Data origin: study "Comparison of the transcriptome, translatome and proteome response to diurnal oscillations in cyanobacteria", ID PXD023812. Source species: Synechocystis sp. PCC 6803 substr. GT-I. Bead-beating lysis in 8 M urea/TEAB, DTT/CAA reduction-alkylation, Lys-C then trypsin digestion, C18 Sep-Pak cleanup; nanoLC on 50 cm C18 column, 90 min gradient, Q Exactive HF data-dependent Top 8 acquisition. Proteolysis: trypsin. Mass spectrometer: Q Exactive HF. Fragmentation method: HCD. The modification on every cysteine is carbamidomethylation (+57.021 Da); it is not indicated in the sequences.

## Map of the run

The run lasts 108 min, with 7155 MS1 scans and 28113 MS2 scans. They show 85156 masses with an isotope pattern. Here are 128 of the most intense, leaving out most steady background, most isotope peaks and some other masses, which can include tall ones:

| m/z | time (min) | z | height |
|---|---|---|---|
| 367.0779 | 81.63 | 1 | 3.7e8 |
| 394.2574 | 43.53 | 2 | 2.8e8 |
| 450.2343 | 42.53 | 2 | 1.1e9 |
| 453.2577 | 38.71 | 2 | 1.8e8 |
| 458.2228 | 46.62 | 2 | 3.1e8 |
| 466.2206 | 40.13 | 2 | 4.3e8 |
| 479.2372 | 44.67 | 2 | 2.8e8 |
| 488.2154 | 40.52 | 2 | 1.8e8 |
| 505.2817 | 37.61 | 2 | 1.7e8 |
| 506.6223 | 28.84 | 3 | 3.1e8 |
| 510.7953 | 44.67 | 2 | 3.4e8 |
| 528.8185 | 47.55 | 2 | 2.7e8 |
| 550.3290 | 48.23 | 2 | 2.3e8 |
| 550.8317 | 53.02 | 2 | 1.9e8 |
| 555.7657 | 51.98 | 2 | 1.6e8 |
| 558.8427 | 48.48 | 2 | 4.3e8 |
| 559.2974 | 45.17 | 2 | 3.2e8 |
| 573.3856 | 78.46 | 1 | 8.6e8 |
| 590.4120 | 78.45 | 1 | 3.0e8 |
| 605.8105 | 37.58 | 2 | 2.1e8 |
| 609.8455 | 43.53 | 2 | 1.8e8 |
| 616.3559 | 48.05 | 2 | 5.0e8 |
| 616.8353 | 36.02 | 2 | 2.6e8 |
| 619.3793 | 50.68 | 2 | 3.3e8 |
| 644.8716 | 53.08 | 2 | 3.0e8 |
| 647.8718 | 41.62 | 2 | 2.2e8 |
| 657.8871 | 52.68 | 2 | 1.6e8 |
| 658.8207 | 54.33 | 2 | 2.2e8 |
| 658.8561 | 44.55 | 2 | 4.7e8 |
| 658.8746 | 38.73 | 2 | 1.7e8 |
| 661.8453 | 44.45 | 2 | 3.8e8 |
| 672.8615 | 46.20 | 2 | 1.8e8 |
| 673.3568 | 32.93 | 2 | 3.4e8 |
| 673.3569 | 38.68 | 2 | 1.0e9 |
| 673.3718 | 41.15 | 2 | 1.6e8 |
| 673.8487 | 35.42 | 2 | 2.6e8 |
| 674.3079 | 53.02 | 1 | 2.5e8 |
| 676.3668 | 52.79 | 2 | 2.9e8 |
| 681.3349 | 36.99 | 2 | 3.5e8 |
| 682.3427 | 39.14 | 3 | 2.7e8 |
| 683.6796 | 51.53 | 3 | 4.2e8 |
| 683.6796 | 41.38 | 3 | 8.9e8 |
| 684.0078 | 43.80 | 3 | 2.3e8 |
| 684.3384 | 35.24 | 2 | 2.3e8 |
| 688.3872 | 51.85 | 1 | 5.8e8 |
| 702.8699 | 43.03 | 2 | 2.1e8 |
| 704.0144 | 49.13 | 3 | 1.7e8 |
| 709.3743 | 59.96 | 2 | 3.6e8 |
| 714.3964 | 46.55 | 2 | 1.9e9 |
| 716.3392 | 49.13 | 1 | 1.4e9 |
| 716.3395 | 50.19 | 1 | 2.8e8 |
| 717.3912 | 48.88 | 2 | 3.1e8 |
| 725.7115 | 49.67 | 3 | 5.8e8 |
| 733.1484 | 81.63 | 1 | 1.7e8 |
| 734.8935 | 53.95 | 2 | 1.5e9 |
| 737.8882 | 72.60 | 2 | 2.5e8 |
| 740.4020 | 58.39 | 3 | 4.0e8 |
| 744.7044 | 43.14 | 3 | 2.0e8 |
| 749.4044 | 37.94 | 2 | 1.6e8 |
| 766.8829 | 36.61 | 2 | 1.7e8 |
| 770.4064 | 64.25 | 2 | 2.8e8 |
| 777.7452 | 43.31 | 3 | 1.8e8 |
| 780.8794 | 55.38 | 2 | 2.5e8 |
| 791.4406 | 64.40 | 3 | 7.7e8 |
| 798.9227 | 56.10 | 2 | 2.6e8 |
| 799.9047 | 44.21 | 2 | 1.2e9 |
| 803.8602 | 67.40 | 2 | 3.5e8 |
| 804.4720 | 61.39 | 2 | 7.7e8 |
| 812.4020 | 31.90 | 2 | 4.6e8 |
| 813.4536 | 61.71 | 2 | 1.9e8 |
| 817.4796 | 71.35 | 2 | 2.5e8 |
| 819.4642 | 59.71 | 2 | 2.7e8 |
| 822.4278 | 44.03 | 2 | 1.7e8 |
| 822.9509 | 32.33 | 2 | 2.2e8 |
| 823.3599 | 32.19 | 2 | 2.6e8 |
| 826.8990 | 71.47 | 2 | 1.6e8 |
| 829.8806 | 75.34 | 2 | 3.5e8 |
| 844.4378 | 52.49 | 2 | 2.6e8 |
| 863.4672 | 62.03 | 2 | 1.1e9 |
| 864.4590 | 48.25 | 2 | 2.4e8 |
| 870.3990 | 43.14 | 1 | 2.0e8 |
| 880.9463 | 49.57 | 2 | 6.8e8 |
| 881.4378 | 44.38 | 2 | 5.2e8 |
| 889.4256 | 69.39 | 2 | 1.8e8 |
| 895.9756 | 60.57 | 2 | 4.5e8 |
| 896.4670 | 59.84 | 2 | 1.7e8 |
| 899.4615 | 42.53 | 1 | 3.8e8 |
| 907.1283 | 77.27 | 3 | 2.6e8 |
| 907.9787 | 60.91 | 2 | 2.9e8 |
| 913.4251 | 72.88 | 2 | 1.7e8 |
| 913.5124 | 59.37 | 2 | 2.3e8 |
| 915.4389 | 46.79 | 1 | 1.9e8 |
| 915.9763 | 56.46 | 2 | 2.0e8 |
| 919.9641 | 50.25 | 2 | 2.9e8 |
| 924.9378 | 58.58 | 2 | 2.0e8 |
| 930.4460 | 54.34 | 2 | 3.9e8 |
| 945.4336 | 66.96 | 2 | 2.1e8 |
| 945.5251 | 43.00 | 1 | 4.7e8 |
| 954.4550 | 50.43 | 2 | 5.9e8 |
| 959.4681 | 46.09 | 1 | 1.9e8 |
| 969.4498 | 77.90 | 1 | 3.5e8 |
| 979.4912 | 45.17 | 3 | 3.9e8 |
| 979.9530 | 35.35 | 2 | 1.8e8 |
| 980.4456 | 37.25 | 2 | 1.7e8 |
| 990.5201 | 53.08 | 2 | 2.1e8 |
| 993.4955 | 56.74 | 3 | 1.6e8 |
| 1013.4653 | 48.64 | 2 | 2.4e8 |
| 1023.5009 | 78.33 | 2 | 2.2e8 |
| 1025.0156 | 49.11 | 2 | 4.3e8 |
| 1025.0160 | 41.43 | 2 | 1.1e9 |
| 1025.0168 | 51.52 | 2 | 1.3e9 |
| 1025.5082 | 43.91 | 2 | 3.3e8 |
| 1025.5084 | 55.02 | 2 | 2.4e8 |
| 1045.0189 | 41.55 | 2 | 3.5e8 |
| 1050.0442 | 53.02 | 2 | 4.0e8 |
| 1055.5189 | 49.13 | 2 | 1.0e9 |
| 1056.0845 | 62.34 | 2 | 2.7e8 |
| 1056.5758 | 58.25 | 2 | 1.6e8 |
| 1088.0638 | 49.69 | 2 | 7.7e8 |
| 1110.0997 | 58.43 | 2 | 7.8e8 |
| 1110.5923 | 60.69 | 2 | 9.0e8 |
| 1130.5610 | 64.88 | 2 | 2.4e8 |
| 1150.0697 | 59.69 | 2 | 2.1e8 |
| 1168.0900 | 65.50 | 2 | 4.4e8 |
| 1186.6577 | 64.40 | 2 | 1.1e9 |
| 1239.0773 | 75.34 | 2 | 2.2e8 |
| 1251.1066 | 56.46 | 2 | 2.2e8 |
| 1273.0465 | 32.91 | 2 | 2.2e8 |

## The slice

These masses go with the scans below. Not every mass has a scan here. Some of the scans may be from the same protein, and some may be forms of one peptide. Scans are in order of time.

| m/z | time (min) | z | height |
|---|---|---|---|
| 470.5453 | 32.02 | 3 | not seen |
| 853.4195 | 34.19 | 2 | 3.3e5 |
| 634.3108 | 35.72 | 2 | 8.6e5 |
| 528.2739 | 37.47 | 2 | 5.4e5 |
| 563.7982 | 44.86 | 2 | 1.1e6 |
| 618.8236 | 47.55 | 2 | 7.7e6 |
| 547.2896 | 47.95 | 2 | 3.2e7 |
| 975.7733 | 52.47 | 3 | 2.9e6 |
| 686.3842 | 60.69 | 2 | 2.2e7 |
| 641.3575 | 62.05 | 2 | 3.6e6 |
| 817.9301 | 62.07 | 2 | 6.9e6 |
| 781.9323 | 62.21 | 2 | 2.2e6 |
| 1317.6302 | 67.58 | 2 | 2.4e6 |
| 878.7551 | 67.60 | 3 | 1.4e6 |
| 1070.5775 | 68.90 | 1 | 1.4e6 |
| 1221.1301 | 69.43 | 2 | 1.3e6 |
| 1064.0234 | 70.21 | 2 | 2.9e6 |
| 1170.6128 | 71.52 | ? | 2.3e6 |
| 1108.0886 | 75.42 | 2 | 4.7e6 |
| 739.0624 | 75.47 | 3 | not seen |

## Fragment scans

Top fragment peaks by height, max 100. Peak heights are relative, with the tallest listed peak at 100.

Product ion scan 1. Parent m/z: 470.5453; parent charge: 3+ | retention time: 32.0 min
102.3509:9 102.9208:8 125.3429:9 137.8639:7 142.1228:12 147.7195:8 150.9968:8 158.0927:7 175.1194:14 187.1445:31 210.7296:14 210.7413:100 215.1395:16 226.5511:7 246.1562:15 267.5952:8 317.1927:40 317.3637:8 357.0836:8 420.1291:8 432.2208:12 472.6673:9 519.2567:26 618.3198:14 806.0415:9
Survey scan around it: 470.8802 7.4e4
Call: no reliable match

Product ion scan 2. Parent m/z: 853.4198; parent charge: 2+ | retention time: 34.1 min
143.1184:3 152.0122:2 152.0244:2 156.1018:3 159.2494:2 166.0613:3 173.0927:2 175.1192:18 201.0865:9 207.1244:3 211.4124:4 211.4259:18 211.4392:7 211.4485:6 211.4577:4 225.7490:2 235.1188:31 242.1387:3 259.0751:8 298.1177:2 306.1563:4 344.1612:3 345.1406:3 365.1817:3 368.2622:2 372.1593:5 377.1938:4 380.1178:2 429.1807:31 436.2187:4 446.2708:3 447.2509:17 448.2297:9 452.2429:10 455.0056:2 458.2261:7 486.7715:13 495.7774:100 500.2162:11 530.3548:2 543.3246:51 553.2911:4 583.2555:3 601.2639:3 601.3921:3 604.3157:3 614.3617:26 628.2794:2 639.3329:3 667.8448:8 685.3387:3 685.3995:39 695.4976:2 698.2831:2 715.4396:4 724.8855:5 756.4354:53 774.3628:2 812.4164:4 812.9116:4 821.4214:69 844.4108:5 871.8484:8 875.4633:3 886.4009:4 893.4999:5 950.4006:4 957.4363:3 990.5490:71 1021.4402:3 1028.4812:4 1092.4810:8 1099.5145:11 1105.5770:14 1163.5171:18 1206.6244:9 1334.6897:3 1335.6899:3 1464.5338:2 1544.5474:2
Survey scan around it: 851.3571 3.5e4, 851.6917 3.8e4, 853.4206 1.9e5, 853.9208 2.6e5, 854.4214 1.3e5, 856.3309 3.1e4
Call: [-17.0265]-QM[+15.9949]IGATDPHAAAPGTIR
Reliability: confident, 99%
Next best: n/a
Ions assigned:
- internal-AT, 173.0927
- y(1), 175.1192
- internal-PH-CO, 207.1244
- internal-PH, 235.1188
- b(2), 259.0751
- internal-PHA, 306.1563
- a(3), 344.1612
- internal-GATD, 345.1406
- b(4)-CH4SO, 365.1817
- b(3), 372.1593
- internal-PHAA, 377.1938
- b(4), 429.1807
- b(5)-CH4SO, 436.2187
- y(4), 446.2708
- y(9)++, 447.2509
- internal-PHAAA, 448.2297
- y(10)-H2O++, 486.7715
- y(10)++, 495.7774
- b(5), 500.2162
- y(5), 543.3246
- y(11)++, 553.2911
- b(6)-H2O, 583.2555
- b(6), 601.2639
- y(6), 614.3617
- y(13)++, 639.3329
- y(14)++, 667.8448
- y(7), 685.3995
- b(7)-H2O, 698.2831
- y(8), 756.4354
- p-CH4SO++, 821.4214
- p-H2O++, 844.4108
- b(9)-CH4SO, 886.4009
- y(9), 893.4999
- b(9), 950.4006
- b(10)-CH4SO, 957.4363
- y(10), 990.5490
- b(10), 1021.4402
- b(11)-CH4SO, 1028.4812
- b(11), 1092.4810
- b(12)-CH4SO, 1099.5145
- y(11), 1105.5770
- b(12), 1163.5171
- y(12), 1206.6244
- y(14), 1334.6897
- y(14) 13C, 1335.6899

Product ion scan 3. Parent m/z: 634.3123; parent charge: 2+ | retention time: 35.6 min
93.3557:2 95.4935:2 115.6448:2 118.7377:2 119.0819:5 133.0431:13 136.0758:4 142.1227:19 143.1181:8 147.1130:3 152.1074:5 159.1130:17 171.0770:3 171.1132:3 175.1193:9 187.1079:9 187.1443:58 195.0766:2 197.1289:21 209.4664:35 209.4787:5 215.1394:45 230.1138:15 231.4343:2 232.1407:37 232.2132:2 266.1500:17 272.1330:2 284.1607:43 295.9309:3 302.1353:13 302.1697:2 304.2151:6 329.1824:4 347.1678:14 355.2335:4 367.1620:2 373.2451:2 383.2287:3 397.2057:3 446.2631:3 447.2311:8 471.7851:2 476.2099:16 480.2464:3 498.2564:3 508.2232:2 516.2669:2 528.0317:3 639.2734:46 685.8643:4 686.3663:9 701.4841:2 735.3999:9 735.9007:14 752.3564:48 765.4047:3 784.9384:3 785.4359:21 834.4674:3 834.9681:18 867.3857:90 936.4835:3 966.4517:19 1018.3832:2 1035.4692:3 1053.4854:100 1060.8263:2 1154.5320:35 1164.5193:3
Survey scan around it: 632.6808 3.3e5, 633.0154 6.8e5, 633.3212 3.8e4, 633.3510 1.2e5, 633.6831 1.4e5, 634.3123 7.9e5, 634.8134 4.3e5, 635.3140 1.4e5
Call: ITSVDLYEN[+0.9840]GR
Reliability: confident, 99%
Next best: n/a
Ions assigned:
- immonium Y, 136.0758
- internal-SV-CO, 159.1130
- y(1), 175.1193
- internal-SV, 187.1079
- a(2), 187.1443
- b(2)-H2O, 197.1289
- b(2), 215.1394
- y(2), 232.1407
- b(3)-H2O, 284.1607
- internal-SVD, 302.1353
- b(3), 302.1697
- y(3), 347.1678
- b(4)-H2O, 383.2287
- y(4), 476.2099
- b(5)-H2O, 498.2564
- b(5), 516.2669
- y(5), 639.2734
- y(6), 752.3564
- y(7), 867.3857
- y(8), 966.4517
- y(9)-H2O, 1035.4692
- y(9), 1053.4854
- y(10), 1154.5320

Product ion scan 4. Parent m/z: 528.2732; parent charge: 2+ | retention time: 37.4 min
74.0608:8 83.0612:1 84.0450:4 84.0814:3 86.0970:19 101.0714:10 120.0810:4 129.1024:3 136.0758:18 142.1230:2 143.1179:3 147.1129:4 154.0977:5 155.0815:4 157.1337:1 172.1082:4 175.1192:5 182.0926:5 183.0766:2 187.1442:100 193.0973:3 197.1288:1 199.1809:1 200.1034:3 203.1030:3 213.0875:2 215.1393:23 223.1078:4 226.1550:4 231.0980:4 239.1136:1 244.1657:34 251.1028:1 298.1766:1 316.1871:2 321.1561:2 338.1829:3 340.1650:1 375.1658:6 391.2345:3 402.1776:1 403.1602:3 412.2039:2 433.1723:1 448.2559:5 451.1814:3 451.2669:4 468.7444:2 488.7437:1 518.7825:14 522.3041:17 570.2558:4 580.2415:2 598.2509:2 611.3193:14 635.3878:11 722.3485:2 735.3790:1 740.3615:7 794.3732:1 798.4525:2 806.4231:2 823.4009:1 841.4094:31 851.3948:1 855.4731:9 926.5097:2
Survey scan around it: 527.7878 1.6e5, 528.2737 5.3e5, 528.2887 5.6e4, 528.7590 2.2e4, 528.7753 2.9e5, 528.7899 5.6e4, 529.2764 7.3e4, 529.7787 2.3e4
Call: TLTEYGFPK
Reliability: confident, 99%
Next best: n/a
Ions assigned:
- a(1), 74.0608
- immonium E-H2O, 84.0450
- immonium K-NH3, 84.0814
- immonium L/I, 86.0970
- immonium F, 120.0810
- y(1)-H2O, 129.1024
- immonium Y, 136.0758
- y(1), 147.1129
- a(2), 187.1442
- b(2)-H2O, 197.1288
- internal-TE-CO, 203.1030
- internal-TE-H2O, 213.0875
- b(2), 215.1393
- y(2)-H2O, 226.1550
- internal-TE, 231.0980
- y(2), 244.1657
- b(3)-H2O, 298.1766
- b(3), 316.1871
- y(3), 391.2345
- y(7)-H2O++, 412.2039
- y(4), 448.2559
- internal-TEYG, 451.1814
- y(8)-H2O++, 468.7444
- y(5), 611.3193
- y(6)-H2O, 722.3485
- y(6), 740.3615
- b(7)-H2O, 794.3732
- y(7)-H2O, 823.4009
- y(7), 841.4094

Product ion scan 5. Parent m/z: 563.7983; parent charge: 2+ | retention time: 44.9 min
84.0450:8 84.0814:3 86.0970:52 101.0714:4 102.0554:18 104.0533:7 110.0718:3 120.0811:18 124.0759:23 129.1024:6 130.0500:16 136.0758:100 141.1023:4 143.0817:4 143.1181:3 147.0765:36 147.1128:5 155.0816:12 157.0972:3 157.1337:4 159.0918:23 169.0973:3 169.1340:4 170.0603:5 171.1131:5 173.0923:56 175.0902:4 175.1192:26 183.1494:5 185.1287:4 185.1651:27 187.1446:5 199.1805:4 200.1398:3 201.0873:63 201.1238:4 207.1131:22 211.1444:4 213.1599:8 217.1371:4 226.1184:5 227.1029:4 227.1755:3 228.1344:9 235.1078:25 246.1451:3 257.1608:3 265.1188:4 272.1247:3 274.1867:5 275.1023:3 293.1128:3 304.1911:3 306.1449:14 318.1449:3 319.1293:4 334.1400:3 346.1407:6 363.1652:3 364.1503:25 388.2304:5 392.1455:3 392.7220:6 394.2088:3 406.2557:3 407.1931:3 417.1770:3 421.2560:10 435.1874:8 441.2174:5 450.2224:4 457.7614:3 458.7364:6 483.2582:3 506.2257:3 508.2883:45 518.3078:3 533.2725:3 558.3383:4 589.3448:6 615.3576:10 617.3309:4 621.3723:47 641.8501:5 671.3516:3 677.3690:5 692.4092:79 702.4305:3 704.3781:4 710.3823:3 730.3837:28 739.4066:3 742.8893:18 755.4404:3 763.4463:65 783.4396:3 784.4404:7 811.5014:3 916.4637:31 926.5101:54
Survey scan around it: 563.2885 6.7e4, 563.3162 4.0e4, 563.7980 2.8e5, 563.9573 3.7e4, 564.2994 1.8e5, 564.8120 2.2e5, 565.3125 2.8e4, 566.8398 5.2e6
Call: AEYAALSFVR
Reliability: confident, 99%
Next best: n/a
Ions assigned:
- immonium E-H2O, 84.0450
- immonium L/I, 86.0970
- immonium E, 102.0554
- immonium F, 120.0811
- immonium Y, 136.0758
- internal-AA, 143.0817
- internal-AL-CO, 157.1337
- a(2), 173.0923
- y(1), 175.1192
- internal-AL, 185.1287
- b(2), 201.0873
- internal-LS, 201.1238
- internal-YA-CO, 207.1131
- internal-YA, 235.1078
- y(2)-NH3, 257.1608
- internal-EY-CO, 265.1188
- y(2), 274.1867
- internal-EY-H2O, 275.1023
- internal-EY, 293.1128
- internal-YAA, 306.1449
- b(3)-H2O, 346.1407
- b(3), 364.1503
- a(4), 407.1931
- b(4)-H2O, 417.1770
- y(3), 421.2560
- b(4), 435.1874
- b(5), 506.2257
- y(4), 508.2883
- y(5), 621.3723
- y(6), 692.4092
- y(7), 763.4463
- y(8), 926.5101

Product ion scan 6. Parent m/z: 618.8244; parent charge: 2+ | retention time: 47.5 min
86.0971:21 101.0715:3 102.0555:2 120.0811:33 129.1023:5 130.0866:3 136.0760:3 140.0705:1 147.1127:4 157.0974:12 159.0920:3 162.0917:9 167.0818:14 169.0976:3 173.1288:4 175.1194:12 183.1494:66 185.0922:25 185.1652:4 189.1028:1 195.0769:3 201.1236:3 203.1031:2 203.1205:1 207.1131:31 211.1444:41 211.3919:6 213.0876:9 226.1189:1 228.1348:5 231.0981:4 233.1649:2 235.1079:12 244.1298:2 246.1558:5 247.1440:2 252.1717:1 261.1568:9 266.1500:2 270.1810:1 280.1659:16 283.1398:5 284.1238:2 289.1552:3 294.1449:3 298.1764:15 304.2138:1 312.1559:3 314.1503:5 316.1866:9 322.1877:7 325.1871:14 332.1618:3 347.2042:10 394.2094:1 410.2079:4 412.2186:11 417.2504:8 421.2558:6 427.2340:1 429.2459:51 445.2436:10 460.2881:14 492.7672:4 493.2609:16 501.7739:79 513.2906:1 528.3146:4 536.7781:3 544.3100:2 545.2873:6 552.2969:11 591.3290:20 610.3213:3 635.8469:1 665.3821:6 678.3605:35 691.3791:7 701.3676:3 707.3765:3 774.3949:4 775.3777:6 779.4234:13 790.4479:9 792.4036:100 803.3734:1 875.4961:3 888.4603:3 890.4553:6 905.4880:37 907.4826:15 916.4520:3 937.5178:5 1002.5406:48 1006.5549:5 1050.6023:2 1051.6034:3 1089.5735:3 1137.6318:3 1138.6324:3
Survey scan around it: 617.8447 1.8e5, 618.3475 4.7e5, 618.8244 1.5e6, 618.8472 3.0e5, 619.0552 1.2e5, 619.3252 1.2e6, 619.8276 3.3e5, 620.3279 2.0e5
Call: FSPLNSMLTAR
Reliability: confident, 99%
Next best: n/a
Ions assigned:
- immonium L/I, 86.0971
- immonium F, 120.0811
- internal-SP-CO, 157.0974
- internal-SP-H2O, 167.0818
- y(1), 175.1194
- internal-PL-CO, 183.1494
- internal-SP, 185.0922
- a(2), 207.1131
- internal-PL, 211.1444
- internal-LN, 228.1348
- b(2), 235.1079
- y(2), 246.1558
- internal-SPL-H2O, 280.1659
- internal-SPL, 298.1764
- b(3)-H2O, 314.1503
- internal-PLN, 325.1871
- b(3), 332.1618
- y(3), 347.2042
- internal-SPLN, 412.2186
- a(4), 417.2504
- b(4)-H2O, 427.2340
- b(4), 445.2436
- y(4), 460.2881
- y(9)-H2O++, 492.7672
- y(9)-NH3++, 493.2609
- y(9)++, 501.7739
- y(10)-NH3++, 536.7781
- y(10)++, 545.2873
- y(5), 591.3290
- y(6), 678.3605
- y(7)-H2O, 774.3949
- y(7)-NH3, 775.3777
- y(7), 792.4036
- y(8)-NH3, 888.4603
- y(8), 905.4880
- y(9), 1002.5406
- y(10), 1089.5735

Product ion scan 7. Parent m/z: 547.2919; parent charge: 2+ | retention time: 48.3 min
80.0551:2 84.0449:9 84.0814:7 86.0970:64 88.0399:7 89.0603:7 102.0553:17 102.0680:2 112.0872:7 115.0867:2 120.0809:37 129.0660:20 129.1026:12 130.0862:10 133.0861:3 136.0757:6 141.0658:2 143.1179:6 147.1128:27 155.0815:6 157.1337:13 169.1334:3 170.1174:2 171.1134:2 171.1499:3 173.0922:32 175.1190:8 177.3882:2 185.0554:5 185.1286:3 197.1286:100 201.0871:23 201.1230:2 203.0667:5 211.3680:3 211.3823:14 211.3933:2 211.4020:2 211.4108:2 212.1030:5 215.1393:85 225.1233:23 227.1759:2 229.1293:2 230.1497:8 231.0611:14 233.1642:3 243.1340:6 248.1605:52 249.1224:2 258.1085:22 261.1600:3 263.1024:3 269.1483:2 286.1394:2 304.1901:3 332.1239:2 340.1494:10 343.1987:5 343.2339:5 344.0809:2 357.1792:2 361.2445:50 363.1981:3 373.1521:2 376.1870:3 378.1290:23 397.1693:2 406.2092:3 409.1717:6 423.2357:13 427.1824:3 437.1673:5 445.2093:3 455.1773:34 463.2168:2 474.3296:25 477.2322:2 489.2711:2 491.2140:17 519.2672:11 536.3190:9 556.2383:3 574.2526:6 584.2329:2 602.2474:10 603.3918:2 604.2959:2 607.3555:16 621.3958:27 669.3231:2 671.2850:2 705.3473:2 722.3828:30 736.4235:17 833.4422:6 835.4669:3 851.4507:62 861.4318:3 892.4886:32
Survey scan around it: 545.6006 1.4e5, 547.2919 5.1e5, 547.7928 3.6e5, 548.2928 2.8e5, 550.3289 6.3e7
Call: EIDDFILTK
Reliability: confident, 99%
Next best: n/a
Ions assigned:
- immonium E-H2O, 84.0449
- immonium K-NH3, 84.0814
- immonium L/I, 86.0970
- immonium D, 88.0399
- a(1), 102.0553
- immonium F, 120.0809
- y(1)-H2O, 129.1026
- y(1)-NH3, 130.0862
- y(1), 147.1128
- internal-DD-CO, 203.0667
- a(2), 215.1393
- b(2)-H2O, 225.1233
- internal-IL, 227.1759
- y(2)-H2O, 230.1497
- internal-DD, 231.0611
- internal-FI-CO, 233.1642
- b(2), 243.1340
- y(2), 248.1605
- internal-FI, 261.1600
- internal-DF, 263.1024
- b(3)-H2O, 340.1494
- y(3)-H2O, 343.2339
- y(3), 361.2445
- internal-DFI, 376.1870
- internal-DDF, 378.1290
- b(4)-H2O, 455.1773
- y(4), 474.3296
- internal-DFIL, 489.2711
- internal-IDDF, 491.2140
- b(5)-H2O, 602.2474
- y(5)-H2O, 603.3918
- y(5), 621.3958
- y(6), 736.4235
- y(7)-H2O, 833.4422
- y(7), 851.4507
Further peaks fit a co-eluting peptide: AEGLDAIFTR/2 at m/z 546.79, with y(1) 175.1190, b(2) 201.0871, b(3) 258.1085, y(3) 423.2357, y(4) 536.3190, y(5) 607.3555, y(6) 722.3828, y(7) 835.4669, y(8) 892.4886

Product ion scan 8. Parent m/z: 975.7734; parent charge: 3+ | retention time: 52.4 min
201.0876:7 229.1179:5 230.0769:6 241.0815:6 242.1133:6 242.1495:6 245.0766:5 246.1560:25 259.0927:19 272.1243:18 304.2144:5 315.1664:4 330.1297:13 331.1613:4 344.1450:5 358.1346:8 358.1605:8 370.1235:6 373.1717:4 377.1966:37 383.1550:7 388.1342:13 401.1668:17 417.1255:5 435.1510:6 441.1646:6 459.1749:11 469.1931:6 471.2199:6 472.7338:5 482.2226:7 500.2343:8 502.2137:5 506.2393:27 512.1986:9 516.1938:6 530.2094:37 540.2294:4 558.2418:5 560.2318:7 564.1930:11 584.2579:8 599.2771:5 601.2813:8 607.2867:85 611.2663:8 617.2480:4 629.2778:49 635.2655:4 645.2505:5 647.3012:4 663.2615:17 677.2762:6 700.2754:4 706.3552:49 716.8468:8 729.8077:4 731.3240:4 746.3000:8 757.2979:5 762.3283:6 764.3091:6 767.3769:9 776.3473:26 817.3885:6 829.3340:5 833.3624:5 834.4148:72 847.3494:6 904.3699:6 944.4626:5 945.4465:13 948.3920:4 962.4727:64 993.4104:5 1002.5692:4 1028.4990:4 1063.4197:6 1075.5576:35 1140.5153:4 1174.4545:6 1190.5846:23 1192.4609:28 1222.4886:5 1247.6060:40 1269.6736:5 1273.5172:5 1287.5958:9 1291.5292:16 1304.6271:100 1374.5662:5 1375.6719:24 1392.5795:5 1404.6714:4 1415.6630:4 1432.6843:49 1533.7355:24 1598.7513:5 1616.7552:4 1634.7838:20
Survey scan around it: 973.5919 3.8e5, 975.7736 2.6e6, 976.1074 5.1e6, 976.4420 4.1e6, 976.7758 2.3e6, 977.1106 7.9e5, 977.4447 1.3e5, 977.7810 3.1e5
Call: AAEEEVFGDDEVTTGAGGDLQQVTEMAR
Reliability: confident, 99%
Next best: n/a
Ions assigned:
- internal-AE, 201.0876
- internal-EV, 229.1179
- internal-GGD, 230.0769
- internal-EE-H2O, 241.0815
- internal-LQ, 242.1495
- internal-DE, 245.0766
- y(2), 246.1560
- internal-EE, 259.0927
- b(3), 272.1243
- internal-AEE, 330.1297
- internal-TTGA, 331.1613
- internal-DEV, 344.1450
- internal-EEV, 358.1605
- internal-EEE-H2O, 370.1235
- a(4), 373.1717
- y(3), 377.1966
- b(4)-H2O, 383.1550
- internal-EEE, 388.1342
- b(4), 401.1668
- internal-GDDE, 417.1255
- internal-FGDD, 435.1510
- internal-AEEE, 459.1749
- y(8)-H2O++, 472.7338
- a(5), 502.2137
- y(4), 506.2393
- b(5)-H2O, 512.1986
- b(5), 530.2094
- a(6), 601.2813
- y(5), 607.2867
- b(6)-H2O, 611.2663
- b(6), 629.2778
- y(6), 706.3552
- y(14)++, 716.8468
- y(15)++, 767.3769
- b(7), 776.3473
- y(7)-NH3, 817.3885
- b(8), 833.3624
- y(7), 834.4148
- y(8)-H2O, 944.4626
- y(8)-NH3, 945.4465
- b(9), 948.3920
- y(8), 962.4727
- b(10), 1063.4197
- y(9), 1075.5576
- y(22)-NH3++, 1140.5153
- b(11)-H2O, 1174.4545
- y(10), 1190.5846
- b(11), 1192.4609
- y(11), 1247.6060
- b(12)-H2O, 1273.5172
- y(12)-NH3, 1287.5958
- b(12), 1291.5292
- y(12), 1304.6271
- b(13)-H2O, 1374.5662
- y(13), 1375.6719
- b(13), 1392.5795
- y(14)-NH3, 1415.6630
- y(14), 1432.6843
- y(15), 1533.7355
- y(16), 1634.7838

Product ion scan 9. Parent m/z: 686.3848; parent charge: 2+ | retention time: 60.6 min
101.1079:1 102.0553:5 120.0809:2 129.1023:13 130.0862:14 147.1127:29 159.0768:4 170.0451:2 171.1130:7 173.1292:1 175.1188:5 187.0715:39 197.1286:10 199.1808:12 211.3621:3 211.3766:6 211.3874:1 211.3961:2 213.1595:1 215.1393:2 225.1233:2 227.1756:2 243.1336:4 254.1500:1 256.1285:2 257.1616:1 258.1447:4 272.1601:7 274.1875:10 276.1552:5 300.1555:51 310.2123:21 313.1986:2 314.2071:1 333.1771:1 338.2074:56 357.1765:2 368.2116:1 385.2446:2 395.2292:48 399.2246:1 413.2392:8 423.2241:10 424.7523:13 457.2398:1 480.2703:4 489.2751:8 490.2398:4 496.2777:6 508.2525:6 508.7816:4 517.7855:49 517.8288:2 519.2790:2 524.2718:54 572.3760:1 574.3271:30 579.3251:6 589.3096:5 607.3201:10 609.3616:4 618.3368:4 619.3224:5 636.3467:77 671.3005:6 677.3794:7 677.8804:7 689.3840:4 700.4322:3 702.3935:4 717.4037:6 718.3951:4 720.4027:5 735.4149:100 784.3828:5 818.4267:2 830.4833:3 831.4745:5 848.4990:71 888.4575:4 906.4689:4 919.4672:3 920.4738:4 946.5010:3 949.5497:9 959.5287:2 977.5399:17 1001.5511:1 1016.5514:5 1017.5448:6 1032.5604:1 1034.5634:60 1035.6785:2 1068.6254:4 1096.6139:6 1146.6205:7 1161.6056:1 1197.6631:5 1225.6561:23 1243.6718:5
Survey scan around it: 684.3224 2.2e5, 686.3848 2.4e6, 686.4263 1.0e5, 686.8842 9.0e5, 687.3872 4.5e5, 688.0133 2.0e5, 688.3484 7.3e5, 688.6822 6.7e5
Call: [-17.0265]-QLIGEIVGRFEK
Reliability: confident, 99%
Next best: n/a
Ions assigned:
- immonium K, 101.1079
- immonium E, 102.0553
- immonium F, 120.0809
- y(1)-H2O, 129.1023
- y(1)-NH3, 130.0862
- y(1), 147.1127
- internal-GE-CO, 159.0768
- internal-IG, 171.1130
- internal-GE, 187.0715
- a(2), 197.1286
- internal-LI-CO, 199.1808
- internal-IV, 213.1595
- internal-EI-CO, 215.1393
- b(2), 225.1233
- internal-LI, 227.1756
- internal-EI, 243.1336
- y(2)-H2O, 258.1447
- y(2), 276.1552
- internal-IGE, 300.1555
- a(3), 310.2123
- internal-VGR, 313.1986
- b(3), 338.2074
- y(6)++, 368.2116
- b(4), 395.2292
- internal-GEIV, 399.2246
- internal-LIGE, 413.2392
- y(3), 423.2241
- y(7)++, 424.7523
- y(8)-H2O++, 480.2703
- y(8)++, 489.2751
- internal-GRFE, 490.2398
- a(5), 496.2777
- y(9)-H2O++, 508.7816
- y(9)++, 517.7855
- b(5), 524.2718
- y(10)++, 574.3271
- y(4), 579.3251
- y(5)-H2O, 618.3368
- y(5)-NH3, 619.3224
- y(5), 636.3467
- p-H2O++, 677.3794
- p-H2O++ 13C, 677.8804
- y(6)-H2O, 717.4037
- y(6)-NH3, 718.3951
- y(6), 735.4149
- y(7)-H2O, 830.4833
- y(7)-NH3, 831.4745
- y(7), 848.4990
- b(9), 949.5497
- y(8)-H2O, 959.5287
- y(8), 977.5399
- y(9)-H2O, 1016.5514
- y(9)-NH3, 1017.5448
- y(9), 1034.5634
- a(10), 1068.6254
- b(10), 1096.6139
- a(11), 1197.6631
- b(11), 1225.6561

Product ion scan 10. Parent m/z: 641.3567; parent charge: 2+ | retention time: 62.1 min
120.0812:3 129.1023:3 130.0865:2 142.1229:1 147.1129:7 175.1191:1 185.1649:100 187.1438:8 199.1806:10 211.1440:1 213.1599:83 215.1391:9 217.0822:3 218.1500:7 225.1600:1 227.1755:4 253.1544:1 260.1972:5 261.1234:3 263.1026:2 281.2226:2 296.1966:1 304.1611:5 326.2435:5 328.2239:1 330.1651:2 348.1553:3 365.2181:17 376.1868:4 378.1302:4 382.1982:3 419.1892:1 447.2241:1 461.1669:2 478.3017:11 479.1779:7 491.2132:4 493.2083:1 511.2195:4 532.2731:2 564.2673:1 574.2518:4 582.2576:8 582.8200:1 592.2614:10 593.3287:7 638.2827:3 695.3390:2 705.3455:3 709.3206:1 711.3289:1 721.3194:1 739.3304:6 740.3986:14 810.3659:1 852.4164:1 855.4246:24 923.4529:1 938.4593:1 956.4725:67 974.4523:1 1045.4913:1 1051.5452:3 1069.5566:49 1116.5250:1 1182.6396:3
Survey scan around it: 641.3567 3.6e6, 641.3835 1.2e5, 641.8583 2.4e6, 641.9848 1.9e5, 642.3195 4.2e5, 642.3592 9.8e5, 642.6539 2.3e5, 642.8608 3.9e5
Call: VLITDFDLFAK
Reliability: confident, 99%
Next best: n/a
Ions assigned:
- immonium F, 120.0812
- y(1)-H2O, 129.1023
- y(1)-NH3, 130.0865
- y(1), 147.1129
- a(2), 185.1649
- internal-IT-CO, 187.1438
- internal-LI-CO, 199.1806
- b(2), 213.1599
- internal-IT, 215.1391
- internal-TD, 217.0822
- y(2), 218.1500
- internal-LI, 227.1755
- internal-DF, 263.1026
- b(3), 326.2435
- internal-LIT, 328.2239
- internal-ITD, 330.1651
- y(3), 365.2181
- internal-FDL, 376.1868
- internal-DFD, 378.1302
- internal-DLFA, 447.2241
- y(4), 478.3017
- internal-TDFD, 479.1779
- internal-DFDL, 491.2132
- y(10)-H2O++, 582.8200
- y(5), 593.3287
- y(6), 740.3986
- y(7), 855.4246
- y(8)-H2O, 938.4593
- y(8), 956.4725
- y(9)-H2O, 1051.5452
- y(9), 1069.5566
- y(10), 1182.6396

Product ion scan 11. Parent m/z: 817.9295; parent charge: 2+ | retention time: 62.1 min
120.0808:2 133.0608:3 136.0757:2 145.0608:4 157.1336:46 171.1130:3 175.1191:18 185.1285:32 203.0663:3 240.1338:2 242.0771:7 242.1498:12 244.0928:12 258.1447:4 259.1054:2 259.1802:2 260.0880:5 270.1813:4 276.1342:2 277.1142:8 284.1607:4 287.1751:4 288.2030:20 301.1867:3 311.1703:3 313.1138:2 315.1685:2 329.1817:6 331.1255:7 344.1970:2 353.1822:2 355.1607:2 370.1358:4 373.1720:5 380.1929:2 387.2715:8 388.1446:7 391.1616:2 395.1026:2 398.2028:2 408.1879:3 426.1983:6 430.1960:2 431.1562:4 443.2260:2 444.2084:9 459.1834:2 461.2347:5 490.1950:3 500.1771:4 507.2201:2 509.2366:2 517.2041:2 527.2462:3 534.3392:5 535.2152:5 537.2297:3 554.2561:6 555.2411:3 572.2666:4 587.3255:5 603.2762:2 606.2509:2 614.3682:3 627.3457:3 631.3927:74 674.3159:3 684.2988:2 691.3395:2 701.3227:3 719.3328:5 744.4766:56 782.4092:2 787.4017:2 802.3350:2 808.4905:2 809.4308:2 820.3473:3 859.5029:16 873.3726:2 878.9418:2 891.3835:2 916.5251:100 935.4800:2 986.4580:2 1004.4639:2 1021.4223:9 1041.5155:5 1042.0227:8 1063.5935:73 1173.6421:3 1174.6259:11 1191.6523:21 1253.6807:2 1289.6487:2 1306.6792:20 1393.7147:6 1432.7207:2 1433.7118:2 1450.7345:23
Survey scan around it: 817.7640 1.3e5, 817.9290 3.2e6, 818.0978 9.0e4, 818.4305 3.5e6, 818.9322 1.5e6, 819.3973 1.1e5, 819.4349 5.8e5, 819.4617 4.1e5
Call: ALGSDQFGDLPFVLR
Reliability: confident, 99%
Next best: n/a
Ions assigned:
- immonium F, 120.0808
- internal-GS, 145.0608
- a(2), 157.1336
- internal-LG, 171.1130
- y(1), 175.1191
- b(2), 185.1285
- internal-SD, 203.0663
- internal-LGS-H2O, 240.1338
- internal-GSD-H2O, 242.0771
- b(3), 242.1498
- internal-DQ, 244.0928
- internal-LGS, 258.1447
- internal-GSD, 260.0880
- internal-QF, 276.1342
- y(2), 288.2030
- a(4), 301.1867
- b(4)-H2O, 311.1703
- internal-SDQ-H2O, 313.1138
- b(4), 329.1817
- internal-SDQ, 331.1255
- internal-PFV, 344.1970
- internal-LGSD, 373.1720
- y(3), 387.2715
- internal-GSDQ, 388.1446
- internal-DQF, 391.1616
- b(5)-H2O, 426.1983
- b(5), 444.2084
- y(4), 534.3392
- b(6)-H2O, 554.2561
- b(6)-NH3, 555.2411
- b(6), 572.2666
- y(10)-H2O++, 587.3255
- y(5)-NH3, 614.3682
- y(5), 631.3927
- a(7), 691.3395
- b(7)-H2O, 701.3227
- b(7), 719.3328
- y(6), 744.4766
- y(14)++, 782.4092
- y(7), 859.5029
- b(9)-H2O, 873.3726
- b(9), 891.3835
- y(8), 916.5251
- b(10)-H2O, 986.4580
- b(10), 1004.4639
- y(9), 1063.5935
- y(10)-H2O, 1173.6421
- y(10)-NH3, 1174.6259
- y(10), 1191.6523
- y(11)-NH3, 1289.6487
- y(11), 1306.6792
- y(12), 1393.7147
- y(13)-H2O, 1432.7207
- y(13)-NH3, 1433.7118
- y(13), 1450.7345

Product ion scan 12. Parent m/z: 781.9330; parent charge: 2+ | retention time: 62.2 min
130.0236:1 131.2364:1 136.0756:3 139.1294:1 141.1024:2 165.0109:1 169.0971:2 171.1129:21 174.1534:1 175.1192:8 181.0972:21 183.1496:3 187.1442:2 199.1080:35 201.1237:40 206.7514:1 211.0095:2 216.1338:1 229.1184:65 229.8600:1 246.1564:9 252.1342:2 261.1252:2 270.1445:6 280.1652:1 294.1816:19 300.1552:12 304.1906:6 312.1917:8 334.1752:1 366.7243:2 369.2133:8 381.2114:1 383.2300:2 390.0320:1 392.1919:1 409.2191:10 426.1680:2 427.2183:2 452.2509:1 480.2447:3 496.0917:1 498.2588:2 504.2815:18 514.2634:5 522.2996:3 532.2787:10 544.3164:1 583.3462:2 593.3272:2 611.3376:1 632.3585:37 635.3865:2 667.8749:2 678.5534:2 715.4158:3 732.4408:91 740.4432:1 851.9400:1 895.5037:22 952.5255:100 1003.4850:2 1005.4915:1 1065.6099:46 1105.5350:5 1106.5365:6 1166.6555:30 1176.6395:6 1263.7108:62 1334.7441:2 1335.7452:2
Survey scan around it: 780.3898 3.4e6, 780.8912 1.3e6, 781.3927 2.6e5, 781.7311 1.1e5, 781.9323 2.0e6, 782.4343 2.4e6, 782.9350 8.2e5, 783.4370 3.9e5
Call: DLAPTLGYPLLYAR
Reliability: confident, 99%
Next best: n/a
Ions assigned:
- immonium Y, 136.0756
- internal-AP-CO, 141.1024
- internal-AP, 169.0971
- internal-LG, 171.1129
- y(1), 175.1192
- internal-PT-H2O, 181.0972
- internal-PT, 199.1080
- a(2), 201.1237
- b(2), 229.1184
- y(2), 246.1564
- internal-APT-H2O, 252.1342
- internal-YP, 261.1252
- internal-APT, 270.1445
- internal-PTL-H2O, 294.1816
- b(3), 300.1552
- internal-PTL, 312.1917
- internal-LGY, 334.1752
- internal-PTLG, 369.2133
- internal-LAPT, 383.2300
- y(3)-NH3, 392.1919
- y(3), 409.2191
- b(5)-H2O, 480.2447
- b(5), 498.2588
- y(4), 522.2996
- internal-PTLGY, 532.2787
- a(6), 583.3462
- b(6)-H2O, 593.3272
- b(6), 611.3376
- y(11)++, 632.3585
- y(5), 635.3865
- y(12)++, 667.8749
- y(6)-NH3, 715.4158
- y(6), 732.4408
- y(7), 895.5037
- y(8), 952.5255
- y(9), 1065.6099
- y(10), 1166.6555
- y(11), 1263.7108
- y(12), 1334.7441
- y(12) 13C, 1335.7452

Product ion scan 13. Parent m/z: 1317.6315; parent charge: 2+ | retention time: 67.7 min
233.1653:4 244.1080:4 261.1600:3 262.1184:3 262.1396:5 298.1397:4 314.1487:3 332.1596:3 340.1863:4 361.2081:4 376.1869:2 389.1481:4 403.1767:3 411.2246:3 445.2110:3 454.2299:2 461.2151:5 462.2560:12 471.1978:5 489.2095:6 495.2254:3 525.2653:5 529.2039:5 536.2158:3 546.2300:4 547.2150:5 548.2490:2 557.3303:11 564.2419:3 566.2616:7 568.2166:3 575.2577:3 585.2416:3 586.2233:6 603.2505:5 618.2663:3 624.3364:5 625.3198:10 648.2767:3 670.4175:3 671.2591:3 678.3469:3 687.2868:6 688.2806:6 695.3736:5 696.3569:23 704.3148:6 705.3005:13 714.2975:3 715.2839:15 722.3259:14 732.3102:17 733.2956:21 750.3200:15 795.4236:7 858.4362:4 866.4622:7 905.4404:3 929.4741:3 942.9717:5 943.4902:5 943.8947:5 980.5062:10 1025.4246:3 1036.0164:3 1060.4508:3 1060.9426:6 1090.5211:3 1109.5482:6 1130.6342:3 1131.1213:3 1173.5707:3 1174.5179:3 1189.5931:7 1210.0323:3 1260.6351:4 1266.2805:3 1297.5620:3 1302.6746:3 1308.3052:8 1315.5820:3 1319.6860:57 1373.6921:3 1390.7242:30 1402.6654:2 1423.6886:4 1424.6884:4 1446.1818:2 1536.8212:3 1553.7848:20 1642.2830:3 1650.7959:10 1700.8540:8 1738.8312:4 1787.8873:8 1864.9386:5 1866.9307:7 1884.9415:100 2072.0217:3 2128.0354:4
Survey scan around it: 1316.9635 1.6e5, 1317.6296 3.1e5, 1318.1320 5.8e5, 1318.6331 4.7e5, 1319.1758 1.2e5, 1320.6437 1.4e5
Call: FNSGTGWPSFYAPLENAVAYTVDK
Reliability: confident, 99%
Next best: n/a
Ions assigned:
- b(2)-H2O, 244.1080
- b(2), 262.1184
- y(2), 262.1396
- internal-PSF-H2O, 314.1487
- internal-PSF, 332.1596
- internal-PLE, 340.1863
- y(3), 361.2081
- b(4)-NH3, 389.1481
- internal-APLE, 411.2246
- internal-PLEN, 454.2299
- y(4), 462.2560
- b(5)-H2O, 489.2095
- internal-PSFY, 495.2254
- internal-PLENA, 525.2653
- b(6)-H2O, 546.2300
- b(6)-NH3, 547.2150
- b(6), 564.2419
- internal-PSFYA, 566.2616
- internal-PLENAV, 624.3364
- y(5), 625.3198
- y(6)-H2O, 678.3469
- y(6), 696.3569
- a(7), 722.3259
- b(7)-H2O, 732.3102
- b(7)-NH3, 733.2956
- b(7), 750.3200
- y(7), 795.4236
- y(8), 866.4622
- y(17)++, 942.9717
- y(9), 980.5062
- y(18)++, 1036.0164
- y(10), 1109.5482
- b(12)-H2O, 1297.5620
- b(12), 1315.5820
- y(12), 1319.6860
- y(13)-NH3, 1373.6921
- y(13), 1390.7242
- y(14), 1553.7848
- y(15), 1700.8540
- y(16), 1787.8873
- y(17)-H2O, 1866.9307
- y(17), 1884.9415
- y(19), 2128.0354

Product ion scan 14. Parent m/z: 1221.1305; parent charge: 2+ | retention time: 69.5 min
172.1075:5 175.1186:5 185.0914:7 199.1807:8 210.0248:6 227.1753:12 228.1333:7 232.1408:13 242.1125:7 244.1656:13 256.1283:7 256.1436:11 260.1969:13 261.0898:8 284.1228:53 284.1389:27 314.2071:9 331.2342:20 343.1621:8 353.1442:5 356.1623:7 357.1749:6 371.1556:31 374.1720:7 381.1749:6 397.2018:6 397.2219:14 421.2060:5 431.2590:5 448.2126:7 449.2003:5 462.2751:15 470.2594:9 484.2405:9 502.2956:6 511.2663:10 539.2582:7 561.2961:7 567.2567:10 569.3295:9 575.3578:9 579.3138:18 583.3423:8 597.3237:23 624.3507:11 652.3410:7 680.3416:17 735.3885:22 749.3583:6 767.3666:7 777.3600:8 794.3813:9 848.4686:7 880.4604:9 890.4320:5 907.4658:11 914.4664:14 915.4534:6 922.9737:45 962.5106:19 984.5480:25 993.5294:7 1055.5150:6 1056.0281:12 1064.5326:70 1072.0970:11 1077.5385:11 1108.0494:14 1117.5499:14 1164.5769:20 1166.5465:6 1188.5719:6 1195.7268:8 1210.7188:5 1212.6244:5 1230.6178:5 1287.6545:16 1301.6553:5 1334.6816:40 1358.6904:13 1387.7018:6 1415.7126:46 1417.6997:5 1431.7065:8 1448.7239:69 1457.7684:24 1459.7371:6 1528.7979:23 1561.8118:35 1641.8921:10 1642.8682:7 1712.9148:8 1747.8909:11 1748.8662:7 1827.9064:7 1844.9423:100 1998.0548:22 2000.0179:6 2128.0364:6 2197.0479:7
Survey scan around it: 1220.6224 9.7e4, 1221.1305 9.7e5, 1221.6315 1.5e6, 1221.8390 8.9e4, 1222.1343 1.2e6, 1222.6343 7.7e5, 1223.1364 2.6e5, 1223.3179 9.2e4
Call: LLSPGEPWLNLGSDNLCLMALK
Reliability: confident, 99%
Next best: n/a
Ions assigned:
- internal-SP, 185.0914
- a(2), 199.1807
- b(2), 227.1753
- internal-LN, 228.1333
- internal-SPG, 242.1125
- internal-PW-CO, 256.1436
- y(2), 260.1969
- internal-PGE, 284.1228
- internal-PW, 284.1389
- b(3), 314.2071
- y(3), 331.2342
- internal-DNL, 343.1621
- internal-SPGE, 371.1556
- internal-PGEP, 381.1749
- internal-PWL, 397.2219
- y(4), 462.2751
- internal-PWLN, 511.2663
- internal-PGEPW, 567.2567
- a(6), 569.3295
- y(5), 575.3578
- b(6)-H2O, 579.3138
- b(6), 597.3237
- internal-PWLNL, 624.3507
- internal-PGEPWL, 680.3416
- y(6), 735.3885
- y(7), 848.4686
- b(8), 880.4604
- y(16)-NH3++, 914.4664
- y(16)++, 922.9737
- y(8), 962.5106
- y(19)-NH3++, 1056.0281
- y(19)++, 1064.5326
- y(9), 1077.5385
- y(20)++, 1108.0494
- y(10), 1164.5769
- p-NH3++, 1212.6244
- y(12), 1334.6816
- y(13)-NH3, 1431.7065
- y(13), 1448.7239
- y(14), 1561.8118
- y(15), 1747.8909
- y(16)-NH3, 1827.9064
- y(16), 1844.9423

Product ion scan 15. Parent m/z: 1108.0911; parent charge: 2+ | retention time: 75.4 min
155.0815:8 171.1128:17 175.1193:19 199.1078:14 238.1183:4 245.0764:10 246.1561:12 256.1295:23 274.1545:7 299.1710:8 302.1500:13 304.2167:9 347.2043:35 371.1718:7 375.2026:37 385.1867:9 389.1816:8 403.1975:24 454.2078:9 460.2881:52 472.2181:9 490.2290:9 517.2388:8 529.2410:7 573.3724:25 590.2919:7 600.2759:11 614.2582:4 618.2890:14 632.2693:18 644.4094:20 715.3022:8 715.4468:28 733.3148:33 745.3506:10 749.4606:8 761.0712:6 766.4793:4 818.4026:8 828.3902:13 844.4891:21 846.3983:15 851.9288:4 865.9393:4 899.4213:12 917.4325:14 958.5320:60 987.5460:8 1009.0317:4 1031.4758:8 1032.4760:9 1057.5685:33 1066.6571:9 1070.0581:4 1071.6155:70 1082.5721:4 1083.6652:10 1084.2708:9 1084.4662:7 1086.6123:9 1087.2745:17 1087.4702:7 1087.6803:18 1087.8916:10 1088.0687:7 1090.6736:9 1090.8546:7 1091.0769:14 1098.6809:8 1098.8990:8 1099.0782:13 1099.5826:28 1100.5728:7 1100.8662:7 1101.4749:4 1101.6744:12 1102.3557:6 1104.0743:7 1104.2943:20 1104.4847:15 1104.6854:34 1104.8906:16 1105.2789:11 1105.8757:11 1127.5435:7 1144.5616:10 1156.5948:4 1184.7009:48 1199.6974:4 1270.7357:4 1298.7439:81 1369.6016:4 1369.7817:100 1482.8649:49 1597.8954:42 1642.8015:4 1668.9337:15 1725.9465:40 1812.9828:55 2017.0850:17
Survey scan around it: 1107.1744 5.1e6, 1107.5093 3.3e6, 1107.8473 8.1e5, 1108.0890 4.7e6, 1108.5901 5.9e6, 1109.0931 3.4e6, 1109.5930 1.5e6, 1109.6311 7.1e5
Call: TPGFSGADLANLLNEAAILTAR
Reliability: confident, 99%
Next best: n/a
Ions assigned:
- internal-PG, 155.0815
- a(2), 171.1128
- y(1), 175.1193
- b(2), 199.1078
- b(3)-H2O, 238.1183
- y(2), 246.1561
- b(3), 256.1295
- internal-LAN, 299.1710
- internal-PGF, 302.1500
- y(3), 347.2043
- a(4), 375.2026
- b(4)-H2O, 385.1867
- internal-PGFS, 389.1816
- b(4), 403.1975
- y(4), 460.2881
- b(5)-H2O, 472.2181
- b(5), 490.2290
- internal-PGFSGA, 517.2388
- b(6)-H2O, 529.2410
- y(5), 573.3724
- a(7), 590.2919
- b(7)-H2O, 600.2759
- b(7), 618.2890
- y(6), 644.4094
- b(8)-H2O, 715.3022
- y(7), 715.4468
- b(8), 733.3148
- a(9), 818.4026
- b(9)-H2O, 828.3902
- y(8), 844.4891
- b(9), 846.3983
- b(10)-H2O, 899.4213
- b(10), 917.4325
- y(9), 958.5320
- y(20)++, 1009.0317
- b(11), 1031.4758
- b(11) 13C, 1032.4760
- y(21)++, 1057.5685
- y(10), 1071.6155
- p-H2O++, 1099.0782
- p-NH3++, 1099.5826
- b(12)-NH3, 1127.5435
- b(12), 1144.5616
- y(11), 1184.7009
- y(12), 1298.7439
- y(13), 1369.7817
- y(14), 1482.8649
- y(15), 1597.8954
- b(17), 1642.8015
- y(16), 1668.9337
- y(17), 1725.9465
- y(18), 1812.9828
- y(20), 2017.0850

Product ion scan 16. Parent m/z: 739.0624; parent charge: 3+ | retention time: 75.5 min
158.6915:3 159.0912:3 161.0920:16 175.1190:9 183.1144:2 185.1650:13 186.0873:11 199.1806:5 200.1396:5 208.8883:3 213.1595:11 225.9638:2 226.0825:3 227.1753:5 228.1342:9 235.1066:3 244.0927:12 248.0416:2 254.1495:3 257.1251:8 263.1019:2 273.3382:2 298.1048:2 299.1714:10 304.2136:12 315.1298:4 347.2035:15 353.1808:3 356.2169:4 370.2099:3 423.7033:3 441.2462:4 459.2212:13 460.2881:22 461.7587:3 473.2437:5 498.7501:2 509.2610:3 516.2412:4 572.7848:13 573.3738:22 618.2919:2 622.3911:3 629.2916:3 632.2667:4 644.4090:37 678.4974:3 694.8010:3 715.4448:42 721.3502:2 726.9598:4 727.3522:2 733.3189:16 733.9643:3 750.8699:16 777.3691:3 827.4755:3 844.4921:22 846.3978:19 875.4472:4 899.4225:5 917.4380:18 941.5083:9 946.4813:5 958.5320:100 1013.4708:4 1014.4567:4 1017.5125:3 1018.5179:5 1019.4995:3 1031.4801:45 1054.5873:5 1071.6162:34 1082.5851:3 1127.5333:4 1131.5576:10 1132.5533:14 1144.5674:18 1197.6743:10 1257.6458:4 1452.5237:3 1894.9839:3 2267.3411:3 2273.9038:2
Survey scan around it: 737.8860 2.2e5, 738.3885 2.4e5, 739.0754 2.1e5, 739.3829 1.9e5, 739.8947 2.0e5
The same neutral mass as scan 15, in a different charge state and at about the same time. The peaks in common include that scan's y(3), y(4), y(5), y(6), y(7), y(8), y(9) and y(10).
Call: TPGFSGADLANLLNEAAILTAR
Reliability: probable, 95%
Next best: n/a
Ions assigned:
- y(1), 175.1190
- internal-AN, 186.0873
- internal-LL-CO, 199.1806
- internal-NE-H2O, 226.0825
- internal-LL, 227.1753
- a(3), 228.1342
- internal-FS, 235.1066
- internal-NE, 244.0927
- internal-LAN, 299.1714
- internal-NEA, 315.1298
- y(3), 347.2035
- y(4), 460.2881
- y(5), 573.3738
- b(7), 618.2919
- y(6), 644.4090
- y(7), 715.4448
- b(8), 733.3189
- y(8), 844.4921
- b(9), 846.3978
- b(10)-H2O, 899.4225
- b(10), 917.4380
- y(9)-NH3, 941.5083
- y(9), 958.5320
- b(11)-H2O, 1013.4708
- b(11)-NH3, 1014.4567
- b(11), 1031.4801
- y(10)-NH3, 1054.5873
- y(10), 1071.6162
- b(12)-NH3, 1127.5333
- b(12), 1144.5674
- b(13), 1257.6458

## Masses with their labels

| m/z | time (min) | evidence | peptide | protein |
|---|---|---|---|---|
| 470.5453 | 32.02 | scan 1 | unlabelled | - |
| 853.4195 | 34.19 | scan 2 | [-17.0265]-QM[+15.9949]IGATDPHAAAPGTIR | ndk |
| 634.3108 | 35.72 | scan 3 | ITSVDLYEN[+0.9840]GR | ftsH2 |
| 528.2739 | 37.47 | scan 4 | TLTEYGFPK | Sll1528 protein (P74358) |
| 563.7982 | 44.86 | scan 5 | AEYAALSFVR | Sll0553 protein (Q55390) |
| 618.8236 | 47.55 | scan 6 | FSPLNSMLTAR | Sll1528 protein (P74358) |
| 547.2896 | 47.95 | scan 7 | EIDDFILTK | Slr0912 protein (Q55376) |
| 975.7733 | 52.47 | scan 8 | AAEEEVFGDDEVTTGAGGDLQQVTEMAR | ftsH2 |
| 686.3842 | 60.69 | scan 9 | [-17.0265]-QLIGEIVGRFEK | ndk |
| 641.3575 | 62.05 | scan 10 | VLITDFDLFAK | Sll1528 protein (P74358) |
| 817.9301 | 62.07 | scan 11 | ALGSDQFGDLPFVLR | Sll1528 protein (P74358) |
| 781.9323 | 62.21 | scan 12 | DLAPTLGYPLLYAR | Sll1528 protein (P74358) |
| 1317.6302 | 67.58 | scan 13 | FNSGTGWPSFYAPLENAVAYTVDK | peptide-methionine (R)-S-oxide reductase (P72779) |
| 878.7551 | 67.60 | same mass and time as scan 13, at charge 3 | FNSGTGWPSFYAPLENAVAYTVDK | peptide-methionine (R)-S-oxide reductase (P72779) |
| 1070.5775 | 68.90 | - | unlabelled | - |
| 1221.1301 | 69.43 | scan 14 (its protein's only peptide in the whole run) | LLSPGEPWLNLGSDNLCLMALK | ams1 (rests on one peptide) |
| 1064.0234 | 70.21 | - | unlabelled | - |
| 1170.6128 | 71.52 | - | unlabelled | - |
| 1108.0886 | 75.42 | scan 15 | TPGFSGADLANLLNEAAILTAR | ftsH2 |
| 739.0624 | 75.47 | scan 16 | TPGFSGADLANLLNEAAILTAR | ftsH2 |

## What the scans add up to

- Scans 2 and 9: 2 peptides of Nucleoside diphosphate kinase (ndk, P74494). These scans cover residues 16-27 and 86-102 of its 149 residues.
- Scans 3, 8, 15 and 16: 3 peptides of ATP-dependent zinc metalloprotease FtsH 2 (ftsH2, Q55700). These scans cover residues 57-67, 373-394 and 493-520 of its 627 residues.
- Scans 4, 6, 10, 11 and 12: 5 peptides of Sll1528 protein (sll1528, P74358). These scans cover residues 3-13, 547-570, 673-686 and 938-948 of its 996 residues.